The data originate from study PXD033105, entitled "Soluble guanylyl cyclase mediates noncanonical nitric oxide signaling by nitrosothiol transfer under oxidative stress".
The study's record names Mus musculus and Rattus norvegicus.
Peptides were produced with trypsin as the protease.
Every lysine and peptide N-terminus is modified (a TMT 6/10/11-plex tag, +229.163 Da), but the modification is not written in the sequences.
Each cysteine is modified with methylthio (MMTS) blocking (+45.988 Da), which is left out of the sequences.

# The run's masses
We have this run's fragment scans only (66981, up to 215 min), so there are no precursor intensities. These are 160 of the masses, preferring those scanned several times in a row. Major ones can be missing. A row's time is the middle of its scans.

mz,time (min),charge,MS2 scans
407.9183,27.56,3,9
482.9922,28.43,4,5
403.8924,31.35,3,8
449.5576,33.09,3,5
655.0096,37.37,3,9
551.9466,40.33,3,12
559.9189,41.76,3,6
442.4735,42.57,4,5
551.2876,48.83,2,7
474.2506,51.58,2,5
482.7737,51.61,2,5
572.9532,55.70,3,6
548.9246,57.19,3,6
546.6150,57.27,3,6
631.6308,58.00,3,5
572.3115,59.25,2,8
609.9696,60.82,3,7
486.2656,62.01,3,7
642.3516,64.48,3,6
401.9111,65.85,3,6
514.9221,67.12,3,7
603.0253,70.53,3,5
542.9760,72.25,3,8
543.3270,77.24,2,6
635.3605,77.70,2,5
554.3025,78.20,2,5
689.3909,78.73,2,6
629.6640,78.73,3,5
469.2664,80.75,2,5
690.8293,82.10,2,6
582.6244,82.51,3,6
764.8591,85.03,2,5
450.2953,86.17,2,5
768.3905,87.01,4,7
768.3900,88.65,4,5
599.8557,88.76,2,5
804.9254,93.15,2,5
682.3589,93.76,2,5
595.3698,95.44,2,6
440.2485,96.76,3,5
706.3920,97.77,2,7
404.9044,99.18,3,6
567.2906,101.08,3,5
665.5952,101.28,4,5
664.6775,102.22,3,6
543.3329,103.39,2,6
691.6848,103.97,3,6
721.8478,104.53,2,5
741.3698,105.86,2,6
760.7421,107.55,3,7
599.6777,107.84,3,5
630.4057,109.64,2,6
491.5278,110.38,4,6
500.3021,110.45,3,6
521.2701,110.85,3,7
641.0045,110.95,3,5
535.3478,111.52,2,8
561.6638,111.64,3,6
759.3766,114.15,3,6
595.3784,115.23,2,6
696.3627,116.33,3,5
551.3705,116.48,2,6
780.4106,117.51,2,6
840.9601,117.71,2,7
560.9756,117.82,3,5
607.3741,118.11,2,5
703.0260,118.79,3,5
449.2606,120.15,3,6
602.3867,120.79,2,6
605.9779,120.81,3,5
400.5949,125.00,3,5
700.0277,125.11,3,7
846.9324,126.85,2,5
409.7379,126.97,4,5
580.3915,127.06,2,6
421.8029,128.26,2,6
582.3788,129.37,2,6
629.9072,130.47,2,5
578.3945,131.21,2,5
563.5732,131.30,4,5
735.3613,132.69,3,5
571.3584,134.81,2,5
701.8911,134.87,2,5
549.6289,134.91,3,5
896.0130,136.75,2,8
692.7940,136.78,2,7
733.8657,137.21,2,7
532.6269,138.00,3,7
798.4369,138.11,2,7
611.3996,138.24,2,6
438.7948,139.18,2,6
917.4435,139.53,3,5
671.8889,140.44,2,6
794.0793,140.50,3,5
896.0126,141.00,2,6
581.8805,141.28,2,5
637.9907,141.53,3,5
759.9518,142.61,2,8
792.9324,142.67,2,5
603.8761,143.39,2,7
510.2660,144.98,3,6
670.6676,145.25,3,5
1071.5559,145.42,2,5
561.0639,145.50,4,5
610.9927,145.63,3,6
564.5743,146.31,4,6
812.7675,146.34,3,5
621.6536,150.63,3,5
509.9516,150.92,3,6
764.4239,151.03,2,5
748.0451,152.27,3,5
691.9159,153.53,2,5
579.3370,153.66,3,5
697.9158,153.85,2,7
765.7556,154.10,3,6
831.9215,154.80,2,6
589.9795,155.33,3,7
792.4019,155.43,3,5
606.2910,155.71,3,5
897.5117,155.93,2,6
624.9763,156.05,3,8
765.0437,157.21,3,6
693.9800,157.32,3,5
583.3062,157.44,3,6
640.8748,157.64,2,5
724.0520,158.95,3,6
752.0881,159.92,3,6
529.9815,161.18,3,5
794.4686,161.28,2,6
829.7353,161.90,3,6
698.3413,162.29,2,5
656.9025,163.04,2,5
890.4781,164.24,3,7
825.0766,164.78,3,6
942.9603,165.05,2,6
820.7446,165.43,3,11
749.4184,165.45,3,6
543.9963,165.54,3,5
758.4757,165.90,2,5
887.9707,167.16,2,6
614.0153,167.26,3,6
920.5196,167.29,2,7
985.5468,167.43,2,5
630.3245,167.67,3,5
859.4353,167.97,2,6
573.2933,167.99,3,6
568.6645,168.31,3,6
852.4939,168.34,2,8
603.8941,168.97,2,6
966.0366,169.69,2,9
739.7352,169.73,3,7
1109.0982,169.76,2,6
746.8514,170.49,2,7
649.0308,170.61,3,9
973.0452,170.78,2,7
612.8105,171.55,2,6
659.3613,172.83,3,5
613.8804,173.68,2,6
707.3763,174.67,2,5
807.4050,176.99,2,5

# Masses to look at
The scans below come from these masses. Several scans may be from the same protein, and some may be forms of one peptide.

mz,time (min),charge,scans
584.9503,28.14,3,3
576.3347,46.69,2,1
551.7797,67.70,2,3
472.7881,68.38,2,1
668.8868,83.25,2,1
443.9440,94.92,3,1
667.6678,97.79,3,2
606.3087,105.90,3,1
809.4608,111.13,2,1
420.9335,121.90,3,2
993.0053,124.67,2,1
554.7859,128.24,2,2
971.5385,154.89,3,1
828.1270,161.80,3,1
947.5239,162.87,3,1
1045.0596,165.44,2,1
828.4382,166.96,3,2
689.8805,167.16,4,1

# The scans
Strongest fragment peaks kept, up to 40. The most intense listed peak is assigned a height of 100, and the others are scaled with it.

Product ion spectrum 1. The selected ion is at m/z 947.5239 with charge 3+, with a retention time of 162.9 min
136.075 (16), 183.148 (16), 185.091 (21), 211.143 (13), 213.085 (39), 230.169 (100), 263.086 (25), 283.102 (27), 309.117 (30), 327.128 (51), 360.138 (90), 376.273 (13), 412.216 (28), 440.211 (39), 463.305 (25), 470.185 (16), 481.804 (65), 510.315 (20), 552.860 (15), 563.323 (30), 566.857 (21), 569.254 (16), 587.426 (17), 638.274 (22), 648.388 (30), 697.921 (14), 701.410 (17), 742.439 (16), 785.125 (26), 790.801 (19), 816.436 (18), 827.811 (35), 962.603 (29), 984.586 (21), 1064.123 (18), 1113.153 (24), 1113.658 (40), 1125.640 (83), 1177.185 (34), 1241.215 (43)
Assignments: tag ion = 230.17, y3 = 360.14, b4 2+ = 481.80, b16 2+ = 1241.22, b14 2+ isotope = 1113.66, b15 2+ = 1177.19, b7 2+ = 648.39, b4 = 962.60, y2 = 263.09, b14 2+ = 1113.15, b6 2+ = 566.86, b11 2+ = 984.59, b5 2+ = 510.32, b1 = 587.43, y4-H2O = 470.19, Imm-Y = 136.08, b8 2+ = 697.92
Shortlist:
1) KFLDGIYVSEKGTVQQPDE | high, 99%
From: Large ribosomal subunit protein uL6 (Rpl9, P17077, Rattus norvegicus)

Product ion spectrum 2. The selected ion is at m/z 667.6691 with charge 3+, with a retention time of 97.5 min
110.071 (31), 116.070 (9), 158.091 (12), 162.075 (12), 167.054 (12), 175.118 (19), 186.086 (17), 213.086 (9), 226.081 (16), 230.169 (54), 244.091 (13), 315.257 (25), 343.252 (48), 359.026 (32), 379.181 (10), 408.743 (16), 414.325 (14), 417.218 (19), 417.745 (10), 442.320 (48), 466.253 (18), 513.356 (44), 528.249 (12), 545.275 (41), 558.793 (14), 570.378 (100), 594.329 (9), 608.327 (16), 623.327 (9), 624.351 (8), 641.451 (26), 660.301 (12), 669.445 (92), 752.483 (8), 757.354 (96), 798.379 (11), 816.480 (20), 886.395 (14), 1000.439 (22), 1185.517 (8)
Assignments: b4 = 570.38, y7 = 757.35, b5 = 669.45, tag ion = 230.17, b1 = 343.25, b2 = 442.32, b3 = 513.36, y5 = 545.28, a5 = 641.45, a1 = 315.26, y9 = 1000.44, b6 = 816.48, y4 = 417.22, y1 = 175.12, GQ internal = 186.09, NE-H2O internal = 226.08, y8 = 886.40, a2 = 414.33, NE internal = 244.09, y5-NH3 = 528.25, y1-NH3 = 158.09, y6 = 660.30, y7 2+ = 379.18, PD internal = 213.09, y11 = 1185.52, b6-CH4SO = 752.48
Shortlist:
1) LVAGVM(ox)GQNEPDQGGQR | high, 99%
From: 3-hydroxyacyl-CoA dehydrogenase type-2 (Hsd17b10, O70351, Rattus norvegicus)

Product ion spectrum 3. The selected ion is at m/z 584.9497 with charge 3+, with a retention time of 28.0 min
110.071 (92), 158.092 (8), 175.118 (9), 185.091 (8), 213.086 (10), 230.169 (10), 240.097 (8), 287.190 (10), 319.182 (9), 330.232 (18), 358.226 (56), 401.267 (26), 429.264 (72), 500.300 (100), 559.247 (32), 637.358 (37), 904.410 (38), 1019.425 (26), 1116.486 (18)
Assignments: b4 = 500.30, Imm-H = 110.07, b3 = 429.26, b2 = 358.23, y7 = 904.41, b5 = 637.36, a3 = 401.27, y8 = 1019.43, y9 = 1116.49, a2 = 330.23, PD internal = 213.09, tag ion = 230.17, b1 = 287.19, y1 = 175.12, b5 2+ = 319.18, PD-CO internal = 185.09, y1-NH3 = 158.09
Shortlist:
1) GAAAHPDSEEQQQR | high, 99%
From: Talin-1 (Tln1, P26039, Mus musculus)

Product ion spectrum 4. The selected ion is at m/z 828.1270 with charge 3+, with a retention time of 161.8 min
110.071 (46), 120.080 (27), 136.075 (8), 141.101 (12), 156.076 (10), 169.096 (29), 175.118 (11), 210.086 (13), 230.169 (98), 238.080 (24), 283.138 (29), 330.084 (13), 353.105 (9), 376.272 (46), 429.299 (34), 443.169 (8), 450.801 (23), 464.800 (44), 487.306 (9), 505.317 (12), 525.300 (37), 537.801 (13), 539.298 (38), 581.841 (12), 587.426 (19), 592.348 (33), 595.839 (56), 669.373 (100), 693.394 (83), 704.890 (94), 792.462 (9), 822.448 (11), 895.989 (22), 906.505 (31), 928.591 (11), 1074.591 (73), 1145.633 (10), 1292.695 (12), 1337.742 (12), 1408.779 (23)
Assignments: b8 2+ = 669.37, tag ion = 230.17, b9 2+ = 704.89, y4 = 693.39, y8 = 1074.59, b7 2+ = 595.84, y1 = 376.27, b5 2+ = 464.80, b6 2+ = 539.30, y3 = 592.35, y6 = 906.51, AP internal = 169.10, PAN internal = 283.14, Imm-F = 120.08, b9 = 1408.78, b1 = 587.43, y8 2+ = 537.80, b8 = 1337.74, y2 = 505.32, AP-CO internal = 141.10, y10 = 1292.70, b5 = 928.59, parent-NH3 3+ = 822.45, y9 = 1145.63, y2-H2O = 487.31, y5 = 792.46
Shortlist:
1) KLGGNCIFAPANVTSEK | high, 99%
From: 3-hydroxyacyl-CoA dehydrogenase type-2 (Hsd17b10, O70351, Rattus norvegicus)

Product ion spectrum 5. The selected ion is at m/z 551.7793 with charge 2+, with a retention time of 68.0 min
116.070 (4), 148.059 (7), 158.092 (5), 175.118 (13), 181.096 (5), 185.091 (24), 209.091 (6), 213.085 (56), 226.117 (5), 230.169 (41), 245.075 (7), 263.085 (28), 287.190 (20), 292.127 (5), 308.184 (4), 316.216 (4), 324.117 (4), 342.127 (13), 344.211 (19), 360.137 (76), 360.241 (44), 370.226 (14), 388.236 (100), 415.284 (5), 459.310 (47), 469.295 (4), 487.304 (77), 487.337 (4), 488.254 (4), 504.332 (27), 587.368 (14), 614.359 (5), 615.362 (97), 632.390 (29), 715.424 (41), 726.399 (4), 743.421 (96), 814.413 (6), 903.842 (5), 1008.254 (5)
Assignments: b2 = 388.24, b4 = 615.36, b5 = 743.42, b3 = 487.30, y3 = 360.14, PD internal = 213.09, a3 = 459.31, a2 = 360.24, tag ion = 230.17, a5 = 715.42, y2 = 263.09, PD-CO internal = 185.09, b1 = 287.19, a4 = 587.37, b2-H2O = 370.23, y3-H2O = 342.13, y1 = 148.06, y2-H2O = 245.08, QP internal = 226.12, b5-NH3 = 726.40, b3-H2O = 469.30
Shortlist:
1) GTVQQPDE | high, 99%
From: Large ribosomal subunit protein uL6 (Rpl9, P17077, Rattus norvegicus)

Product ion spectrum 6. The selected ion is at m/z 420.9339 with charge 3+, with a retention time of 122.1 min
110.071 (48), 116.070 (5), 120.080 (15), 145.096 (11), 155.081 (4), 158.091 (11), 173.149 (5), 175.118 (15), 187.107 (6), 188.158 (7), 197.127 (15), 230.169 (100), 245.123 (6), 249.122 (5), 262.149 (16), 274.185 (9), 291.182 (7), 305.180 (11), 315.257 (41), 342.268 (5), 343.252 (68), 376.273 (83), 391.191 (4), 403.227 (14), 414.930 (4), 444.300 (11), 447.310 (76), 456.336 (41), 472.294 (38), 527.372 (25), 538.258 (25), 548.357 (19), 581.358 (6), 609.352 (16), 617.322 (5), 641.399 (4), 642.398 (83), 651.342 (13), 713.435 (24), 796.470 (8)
Assignments: tag ion = 230.17, y1 = 376.27, b4 = 642.40, y2 = 447.31, b1 = 343.25, b2 = 456.34, a1 = 315.26, b3 = 527.37, b5 = 713.44, y3 = 548.36, b6-H2O = 796.47, parent-H2O 3+ = 414.93
Shortlist:
1) ILADATAK | high, 99%
From: Talin-1 (Tln1, P26039, Mus musculus)

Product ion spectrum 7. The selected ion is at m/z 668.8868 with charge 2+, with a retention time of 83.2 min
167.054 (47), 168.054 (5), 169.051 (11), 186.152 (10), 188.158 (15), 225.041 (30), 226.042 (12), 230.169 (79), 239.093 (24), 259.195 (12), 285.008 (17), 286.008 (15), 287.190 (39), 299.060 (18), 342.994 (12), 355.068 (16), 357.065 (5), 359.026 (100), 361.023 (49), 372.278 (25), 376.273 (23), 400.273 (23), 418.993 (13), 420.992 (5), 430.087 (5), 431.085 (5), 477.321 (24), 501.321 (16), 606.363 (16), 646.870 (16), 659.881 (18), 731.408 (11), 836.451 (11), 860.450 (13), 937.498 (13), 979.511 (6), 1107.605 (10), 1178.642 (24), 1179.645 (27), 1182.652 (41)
Assignments: tag ion = 230.17, b1 = 287.19, a2 = 372.28, y2 = 477.32, b2 = 400.27, y1 = 376.27, parent-H2O 2+ = 659.88, b3 = 501.32, y3 = 606.36, b6 = 860.45, y6 = 937.50, a1 = 259.20, b5 = 731.41, y5 = 836.45
Shortlist:
1) GLTTEETK | high, 99%
From: Isoform 2 of Putative monooxygenase p33MONOX (P33monox, Q9DBN4-2, Mus musculus) (or a close relative)

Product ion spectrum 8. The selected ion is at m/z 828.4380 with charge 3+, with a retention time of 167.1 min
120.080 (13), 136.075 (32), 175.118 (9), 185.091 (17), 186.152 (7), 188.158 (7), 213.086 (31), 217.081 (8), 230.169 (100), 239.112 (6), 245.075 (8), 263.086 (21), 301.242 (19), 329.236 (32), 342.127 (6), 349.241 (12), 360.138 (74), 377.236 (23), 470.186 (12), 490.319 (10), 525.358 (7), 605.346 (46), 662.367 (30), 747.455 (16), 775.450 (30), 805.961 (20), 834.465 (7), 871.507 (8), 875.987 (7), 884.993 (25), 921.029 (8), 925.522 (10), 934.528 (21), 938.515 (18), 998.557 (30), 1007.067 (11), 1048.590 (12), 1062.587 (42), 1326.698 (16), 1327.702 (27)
Compared with scan 1, this peptide measures about 357.26 Da lighter. Shared peaks include that scan's y2 and y3. Moved by the same mass, divided by the ion's charge: scan 1's b4 to 605.35 (b3 here), b11 2+ to 805.96 (b10 2+ here), b14 2+ to 934.53 (b13 2+ here), b15 2+ to 998.56 (b14 2+ here), b16 2+ to 1062.59 (b15 2+ here).
Assignments: tag ion = 230.17, y3 = 360.14, b3 = 605.35, b15 2+ = 1062.59, Imm-Y = 136.08, PD internal = 213.09, b5 = 775.45, b14 2+ = 998.56, b4 = 662.37, b12 2+ = 884.99, b1 = 377.24, b13 2+ = 934.53, y2 = 263.09, b10 2+ = 805.96, b6 = 938.52, PD-CO internal = 185.09, a5 = 747.46, Imm-F = 120.08, a1 = 349.24, y4-H2O = 470.19, b13-H2O 2+ = 925.52, b2 = 490.32, SE internal = 217.08, y2-H2O = 245.08, b11 2+ = 834.47, b12-H2O 2+ = 875.99, y3-H2O = 342.13
Shortlist:
1) FLDGIYVSEKGTVQQPDE | high, 99%
From: Large ribosomal subunit protein uL6 (Rpl9, P17077, Rattus norvegicus)

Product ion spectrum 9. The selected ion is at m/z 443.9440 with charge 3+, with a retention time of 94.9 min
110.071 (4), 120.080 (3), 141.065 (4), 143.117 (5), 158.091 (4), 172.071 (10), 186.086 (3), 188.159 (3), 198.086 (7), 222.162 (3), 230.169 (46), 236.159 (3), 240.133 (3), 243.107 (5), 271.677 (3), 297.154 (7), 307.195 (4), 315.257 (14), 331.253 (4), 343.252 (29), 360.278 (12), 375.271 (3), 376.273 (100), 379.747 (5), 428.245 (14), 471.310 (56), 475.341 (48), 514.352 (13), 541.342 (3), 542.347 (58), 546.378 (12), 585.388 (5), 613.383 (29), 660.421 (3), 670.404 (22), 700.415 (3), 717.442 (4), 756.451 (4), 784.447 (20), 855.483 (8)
Assignments: y1 = 376.27, b3 = 542.35, b2 = 471.31, y2 = 475.34, tag ion = 230.17, b1 = 343.25, b4 = 613.38, b5 = 670.40, b6 = 784.45, a1 = 315.26, a3 = 514.35, y3 = 546.38, GN internal = 172.07, b7 = 855.48, a4 = 585.39, AGN internal = 243.11, NA-CO internal = 158.09, a6 = 756.45, y5 = 717.44, y5-NH3 = 700.42, y4 = 660.42, NA internal = 186.09
Shortlist:
1) LQAAGNAVK | high, 99%
From: Talin-1 (Tln1, P26039, Mus musculus)

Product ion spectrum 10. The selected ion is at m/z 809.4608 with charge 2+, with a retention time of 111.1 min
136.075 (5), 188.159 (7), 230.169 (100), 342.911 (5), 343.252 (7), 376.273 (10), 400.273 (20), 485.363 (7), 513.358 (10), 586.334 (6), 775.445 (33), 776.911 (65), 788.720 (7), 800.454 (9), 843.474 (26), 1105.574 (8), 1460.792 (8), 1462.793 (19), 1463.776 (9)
Assignments: tag ion = 230.17, y6 = 775.45, b6 = 843.47, b2 = 400.27, b3 = 513.36, y1 = 376.27, parent-H2O 2+ = 800.45, a3 = 485.36, b1 = 343.25
Shortlist:
1) LGISQDSAGPSK | fairly high, 90%
From: Replication termination factor 2 (Rtf2, Q3T1J8, Rattus norvegicus)

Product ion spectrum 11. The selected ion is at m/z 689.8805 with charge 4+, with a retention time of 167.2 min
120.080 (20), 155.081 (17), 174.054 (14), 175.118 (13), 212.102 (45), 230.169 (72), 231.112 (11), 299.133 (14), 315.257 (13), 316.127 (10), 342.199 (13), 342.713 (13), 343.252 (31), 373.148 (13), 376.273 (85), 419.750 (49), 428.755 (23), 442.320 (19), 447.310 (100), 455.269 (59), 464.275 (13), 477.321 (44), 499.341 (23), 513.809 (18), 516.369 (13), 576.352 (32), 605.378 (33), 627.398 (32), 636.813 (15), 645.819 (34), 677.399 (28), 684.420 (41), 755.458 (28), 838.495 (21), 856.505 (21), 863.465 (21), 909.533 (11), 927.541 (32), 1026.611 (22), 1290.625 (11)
Assignments: y2 = 447.31, y1 = 376.27, tag ion = 230.17, PN internal = 212.10, b5 = 684.42, y10 2+ = 645.82, b4 = 627.40, b8 = 927.54, y3 = 576.35, b1 = 343.25, b6 = 755.46, y4 = 677.40, b3 = 499.34, b9 = 1026.61, b7-H2O = 838.50, b7 = 856.51, y6 = 863.47, b2 = 442.32, y10-H2O 2+ = 636.81, PNS internal = 299.13, LLD internal = 342.20, a1 = 315.26, b8-H2O = 909.53, y10 = 1290.63
Shortlist:
1) LVGQGATAVLLDVPNSEGETEAK | high, 99%
From: 3-hydroxyacyl-CoA dehydrogenase type-2 (Hsd17b10, O70351, Rattus norvegicus)

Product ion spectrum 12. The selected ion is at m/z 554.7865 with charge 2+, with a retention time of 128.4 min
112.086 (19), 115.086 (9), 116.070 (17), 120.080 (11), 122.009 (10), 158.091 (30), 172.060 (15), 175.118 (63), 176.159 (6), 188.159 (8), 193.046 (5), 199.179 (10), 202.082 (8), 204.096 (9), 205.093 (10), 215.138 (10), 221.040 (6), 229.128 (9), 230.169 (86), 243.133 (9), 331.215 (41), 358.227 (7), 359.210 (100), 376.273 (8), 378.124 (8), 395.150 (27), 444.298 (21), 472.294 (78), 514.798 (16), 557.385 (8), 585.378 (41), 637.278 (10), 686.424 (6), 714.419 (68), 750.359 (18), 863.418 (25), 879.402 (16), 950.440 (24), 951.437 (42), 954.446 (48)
Assignments: b1 = 359.21, tag ion = 230.17, b2 = 472.29, b4 = 714.42, y1 = 175.12, a1 = 331.22, b3 = 585.38, y1-NH3 = 158.09, y3 = 395.15, b5 = 863.42, a2 = 444.30, Imm-R-NH3 = 112.09, y6 = 750.36, IE-CO internal = 215.14, y5 = 637.28, IE internal = 243.13, y2-NH3 = 229.13, a3 = 557.39, y3-NH3 = 378.12, a4 = 686.42, CA internal = 221.04, CA-CO internal = 193.05
Shortlist:
1) ELIECAR | high, 98%
From: Talin-1 (Tln1, P26039, Mus musculus) (or a close relative)

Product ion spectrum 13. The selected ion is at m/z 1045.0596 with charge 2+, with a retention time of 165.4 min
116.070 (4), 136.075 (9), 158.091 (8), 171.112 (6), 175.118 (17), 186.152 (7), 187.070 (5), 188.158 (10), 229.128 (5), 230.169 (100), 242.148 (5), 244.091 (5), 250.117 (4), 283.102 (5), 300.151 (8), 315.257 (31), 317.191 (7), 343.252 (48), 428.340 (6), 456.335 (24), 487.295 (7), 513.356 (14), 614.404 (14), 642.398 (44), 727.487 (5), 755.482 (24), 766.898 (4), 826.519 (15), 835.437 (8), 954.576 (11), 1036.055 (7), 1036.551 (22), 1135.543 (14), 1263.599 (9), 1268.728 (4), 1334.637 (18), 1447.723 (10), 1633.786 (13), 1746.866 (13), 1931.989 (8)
Assignments: tag ion = 230.17, b1 = 343.25, b4 = 642.40, a1 = 315.26, b5 = 755.48, b2 = 456.34, parent-NH3 2+ = 1036.55, y13 = 1334.64, y1 = 175.12, b6 = 826.52, b3 = 513.36, y11 = 1135.54, a4 = 614.40, y16 = 1633.79, y17 = 1746.87, b7 = 954.58, y14 = 1447.72, Imm-Y = 136.08, y12 = 1263.60, LGE internal = 300.15, y1-NH3 = 158.09, y8 = 835.44, parent-H2O 2+ = 1036.06, y5 = 487.30, y3 = 317.19, LG internal = 171.11, a2 = 428.34, NE internal = 244.09, a5 = 727.49, AGI internal = 242.15, y2-NH3 = 229.13, GE internal = 187.07
Shortlist:
1) LLGEIAQGNENYAGIAAR | high, 99%
From: Talin-1 (Tln1, P26039, Mus musculus)

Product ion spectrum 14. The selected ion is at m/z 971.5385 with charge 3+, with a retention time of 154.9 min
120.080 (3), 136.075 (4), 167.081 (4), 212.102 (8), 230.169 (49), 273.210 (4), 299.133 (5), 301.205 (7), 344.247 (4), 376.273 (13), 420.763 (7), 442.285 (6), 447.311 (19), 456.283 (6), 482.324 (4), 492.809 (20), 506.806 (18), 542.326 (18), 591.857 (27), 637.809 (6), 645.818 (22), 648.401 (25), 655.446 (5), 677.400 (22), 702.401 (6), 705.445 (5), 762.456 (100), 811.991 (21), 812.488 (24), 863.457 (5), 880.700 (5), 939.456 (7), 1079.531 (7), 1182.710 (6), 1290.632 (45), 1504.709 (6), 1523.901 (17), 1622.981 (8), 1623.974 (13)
Compared with scan 11, this peptide measures about 156.10 Da heavier. The peaks in common include that scan's y1, y2, y4, y6, y10 and y10 2+. Moved by the same mass: that scan's b3 to 655.45 (b4 here), b9 to 1182.71 (b10 here).
Assignments: b13 2+ = 762.46, tag ion = 230.17, y10 = 1290.63, b10 2+ = 591.86, b11 2+ = 648.40, b14 2+ isotope = 812.49, y10 2+ = 645.82, y4 = 677.40, b14 2+ = 811.99, y2 = 447.31, b9 2+ = 542.33, b8 2+ = 506.81, b13 = 1523.90, b14 isotope = 1623.97, y1 = 376.27, PN internal = 212.10, b14 = 1622.98, b6 2+ = 420.76, y8 = 1079.53, b10 = 1182.71, b7 2+ = 456.28, y12 = 1504.71, y6 = 863.46, b4 = 655.45, PNS internal = 299.13, b2-NH3 = 482.32
Shortlist:
1) RLVGQGATAVLLDVPNSEGETEAK | high, 99%
From: 3-hydroxyacyl-CoA dehydrogenase type-2 (Hsd17b10, O70351, Rattus norvegicus)

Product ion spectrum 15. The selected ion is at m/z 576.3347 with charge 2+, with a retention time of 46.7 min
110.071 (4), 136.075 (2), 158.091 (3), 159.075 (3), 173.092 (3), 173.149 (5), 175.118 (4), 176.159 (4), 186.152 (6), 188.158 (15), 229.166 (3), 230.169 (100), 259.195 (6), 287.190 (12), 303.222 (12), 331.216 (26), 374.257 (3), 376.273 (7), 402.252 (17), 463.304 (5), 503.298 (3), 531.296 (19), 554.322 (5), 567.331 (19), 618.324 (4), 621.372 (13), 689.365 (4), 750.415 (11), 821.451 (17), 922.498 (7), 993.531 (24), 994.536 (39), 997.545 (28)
Assignments: tag ion = 230.17, b1 = 331.22, parent-H2O 2+ = 567.33, b3 = 531.30, b2 = 402.25, y6 = 821.45, y4 = 621.37, a1 = 303.22, y5 = 750.42, y1 = 376.27, y2 = 463.30, b5 = 689.37, b4 = 618.32, a3 = 503.30, a2 = 374.26
Shortlist:
1) TAESASK | high, 99%
From: Replication termination factor 2 (Rtf2, Q3T1J8, Rattus norvegicus)

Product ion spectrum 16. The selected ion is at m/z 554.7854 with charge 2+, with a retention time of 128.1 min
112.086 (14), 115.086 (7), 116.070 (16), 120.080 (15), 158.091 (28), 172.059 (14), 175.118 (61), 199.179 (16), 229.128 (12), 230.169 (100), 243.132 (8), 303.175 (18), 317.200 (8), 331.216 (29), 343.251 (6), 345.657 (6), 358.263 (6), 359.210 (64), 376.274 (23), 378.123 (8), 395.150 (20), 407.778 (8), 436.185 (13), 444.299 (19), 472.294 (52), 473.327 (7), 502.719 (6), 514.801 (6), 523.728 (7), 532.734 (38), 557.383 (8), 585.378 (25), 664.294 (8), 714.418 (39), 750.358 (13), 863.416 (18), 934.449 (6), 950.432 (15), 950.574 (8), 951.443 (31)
The same precursor as scan 12 and at about the same time. Shared peaks include scan 12's b1, b2, b3, b4, b5, y1, y3 and y6.
Assignments: tag ion = 230.17, b1 = 359.21, y1 = 175.12, b2 = 472.29, b4 = 714.42, a1 = 331.22, y1-NH3 = 158.09, b3 = 585.38, y3 = 395.15, a2 = 444.30, b5 = 863.42, Imm-R-NH3 = 112.09, y6 = 750.36, y2-NH3 = 229.13, y3-NH3 = 378.12, a3 = 557.38, IE internal = 243.13, b6 = 934.45
Shortlist:
1) ELIECAR | fairly high, 95%
From: Talin-1 (Tln1, P26039, Mus musculus) (or a close relative)

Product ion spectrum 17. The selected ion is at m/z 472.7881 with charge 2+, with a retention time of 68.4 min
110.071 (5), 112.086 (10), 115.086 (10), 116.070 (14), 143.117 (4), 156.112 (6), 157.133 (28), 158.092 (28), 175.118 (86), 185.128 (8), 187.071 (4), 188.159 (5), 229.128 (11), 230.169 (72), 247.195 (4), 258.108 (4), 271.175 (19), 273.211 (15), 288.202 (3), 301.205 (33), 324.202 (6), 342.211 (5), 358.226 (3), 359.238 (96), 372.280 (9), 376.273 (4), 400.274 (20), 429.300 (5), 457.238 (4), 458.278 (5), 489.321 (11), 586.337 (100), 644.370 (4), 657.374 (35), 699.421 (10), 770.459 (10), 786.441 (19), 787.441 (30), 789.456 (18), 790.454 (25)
Assignments: b4 = 586.34, y3 = 359.24, y1 = 175.12, tag ion = 230.17, b5 = 657.37, b1 = 301.21, y1-NH3 = 158.09, AI-CO internal = 157.13, b2 = 400.27, y2-NH3 = 271.18, a1 = 273.21, b6 = 770.46, Imm-R-NH3 = 112.09, a2 = 372.28, AI internal = 185.13, y3-NH3 = 342.21, ADA internal = 258.11, AD internal = 187.07, y6 = 644.37, y4-NH3 = 457.24, y2 = 288.20
Shortlist:
1) AVADAIR | medium, 65%
From: T-complex protein 1 subunit delta (Cct4, Q7TPB1, Rattus norvegicus), if the peptide is right

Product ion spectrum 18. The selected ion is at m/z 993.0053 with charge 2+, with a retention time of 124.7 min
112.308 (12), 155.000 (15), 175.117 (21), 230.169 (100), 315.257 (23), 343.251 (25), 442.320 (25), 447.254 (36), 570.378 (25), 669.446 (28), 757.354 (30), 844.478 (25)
Compared with scan 2, this peptide measures about 15.99 Da lighter. Recurring here: that scan's b1, b2, b4, b5, y1 and y7.
Assignments: tag ion = 230.17, y7 = 757.35, b5 = 669.45, b1 = 343.25, b4 = 570.38, b2 = 442.32, a1 = 315.26, y1 = 175.12
Shortlist:
1) LVAGVMGQNEPDQGGQR | fairly high, 90%
From: 3-hydroxyacyl-CoA dehydrogenase type-2 (Hsd17b10, O70351, Rattus norvegicus)

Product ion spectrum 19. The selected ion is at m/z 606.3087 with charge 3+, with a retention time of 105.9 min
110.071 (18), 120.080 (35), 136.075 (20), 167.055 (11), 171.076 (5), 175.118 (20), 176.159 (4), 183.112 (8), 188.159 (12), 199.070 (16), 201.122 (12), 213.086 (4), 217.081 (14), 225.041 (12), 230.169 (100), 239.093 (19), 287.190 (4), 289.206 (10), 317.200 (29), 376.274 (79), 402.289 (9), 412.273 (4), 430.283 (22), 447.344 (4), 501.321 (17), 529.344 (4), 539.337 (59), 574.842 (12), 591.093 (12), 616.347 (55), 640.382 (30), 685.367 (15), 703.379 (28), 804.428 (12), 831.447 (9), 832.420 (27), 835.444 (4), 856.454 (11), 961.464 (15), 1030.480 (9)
Assignments: tag ion = 230.17, y1 = 376.27, y2 = 539.34, b4 = 616.35, y3 = 640.38, b1 = 317.20, b5 = 703.38, b6 = 832.42, b2 = 430.28, Imm-Y = 136.08, b3 = 501.32, SE-H2O internal = 199.07, b7 = 961.46, b5-H2O = 685.37, SE internal = 217.08, a6 = 804.43, y5 = 856.45, a1 = 289.21, a2 = 402.29, b8-H2O = 1030.48, b2-H2O = 412.27
Shortlist:
1) SIADSEESETYK | high, 99%
From: Replication termination factor 2 (Rtf2, Q3T1J8, Rattus norvegicus)

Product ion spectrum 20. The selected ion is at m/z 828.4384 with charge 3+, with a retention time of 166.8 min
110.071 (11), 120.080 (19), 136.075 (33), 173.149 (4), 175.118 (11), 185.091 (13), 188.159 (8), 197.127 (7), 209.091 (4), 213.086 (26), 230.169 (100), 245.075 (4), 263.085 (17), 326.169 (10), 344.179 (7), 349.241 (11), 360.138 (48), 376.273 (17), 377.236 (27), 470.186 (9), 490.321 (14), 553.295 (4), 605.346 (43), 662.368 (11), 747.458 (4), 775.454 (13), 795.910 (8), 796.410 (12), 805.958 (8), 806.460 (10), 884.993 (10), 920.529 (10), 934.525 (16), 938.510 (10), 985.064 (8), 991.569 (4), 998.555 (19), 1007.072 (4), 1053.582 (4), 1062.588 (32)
The same precursor as scan 8 and at about the same time. Recurring here: that scan's b6, b10 2+, b12 2+, b13 2+, b14 2+, b15 2+, y2 and y3.
Assignments: tag ion = 230.17, y3 = 360.14, b3 = 605.35, Imm-Y = 136.08, b15 2+ = 1062.59, b1 = 377.24, PD internal = 213.09, Imm-F = 120.08, b14 2+ = 998.56, y2 = 263.09, b13 2+ = 934.53, b2 = 490.32, b5 = 775.45, PD-CO internal = 185.09, b4 = 662.37, a1 = 349.24, b12 2+ = 884.99, b6 = 938.51, b10 2+ isotope = 806.46, y4-H2O = 470.19, b10 2+ = 805.96, b15-H2O 2+ = 1053.58, y2-H2O = 245.08, a5 = 747.46
Shortlist:
1) FLDGIYVSEKGTVQQPDE | high, 99%
From: Large ribosomal subunit protein uL6 (Rpl9, P17077, Rattus norvegicus)

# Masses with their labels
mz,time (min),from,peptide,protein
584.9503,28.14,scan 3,GAAAHPDSEEQQQR,Tln1
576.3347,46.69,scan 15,TAESASK,Rtf2
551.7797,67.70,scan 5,GTVQQPDE,Rpl9
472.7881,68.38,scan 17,AVADAIR (uncertain),"Cct4, if the peptide is right"
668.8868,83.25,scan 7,GLTTEETK,P33monox (or a close relative)
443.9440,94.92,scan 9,LQAAGNAVK,Tln1
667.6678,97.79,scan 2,LVAGVM(ox)GQNEPDQGGQR,Hsd17b10
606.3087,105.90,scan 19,SIADSEESETYK,Rtf2
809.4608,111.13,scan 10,LGISQDSAGPSK,Rtf2
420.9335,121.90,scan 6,ILADATAK,Tln1
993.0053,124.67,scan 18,LVAGVMGQNEPDQGGQR,Hsd17b10
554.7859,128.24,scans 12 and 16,ELIECAR,Tln1 (or a close relative)
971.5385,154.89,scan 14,RLVGQGATAVLLDVPNSEGETEAK,Hsd17b10
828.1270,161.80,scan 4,KLGGNCIFAPANVTSEK,Hsd17b10
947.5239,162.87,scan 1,KFLDGIYVSEKGTVQQPDE,Rpl9
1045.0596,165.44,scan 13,LLGEIAQGNENYAGIAAR,Tln1
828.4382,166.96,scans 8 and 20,FLDGIYVSEKGTVQQPDE,Rpl9
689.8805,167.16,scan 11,LVGQGATAVLLDVPNSEGETEAK,Hsd17b10

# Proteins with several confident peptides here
- Scans 1, 5, 8 and 20: 3 peptides of Large ribosomal subunit protein uL6 (Rpl9, P17077, Rattus norvegicus). These scans cover residues 174-192 of its 192 residues.
- Scans 2, 4, 11, 14 and 18: 4 peptides of 3-hydroxyacyl-CoA dehydrogenase type-2 (Hsd17b10, O70351, Rattus norvegicus). These scans cover residues 29-69 and 131-147 of its 261 residues.
- Scans 3, 6, 9, 12, 13 and 16: 5 peptides of Talin-1 (Tln1, P26039, Mus musculus). These scans cover residues 862-869, 876-889, 1105-1122, 1949-1955 and 2456-2464 of its 2541 residues. 1 of the peptides could also come from a close relative.
- Scans 10, 15 and 19: 3 peptides of Replication termination factor 2 (Rtf2, Q3T1J8, Rattus norvegicus). These scans cover residues 204-222 and 268-279 of its 306 residues.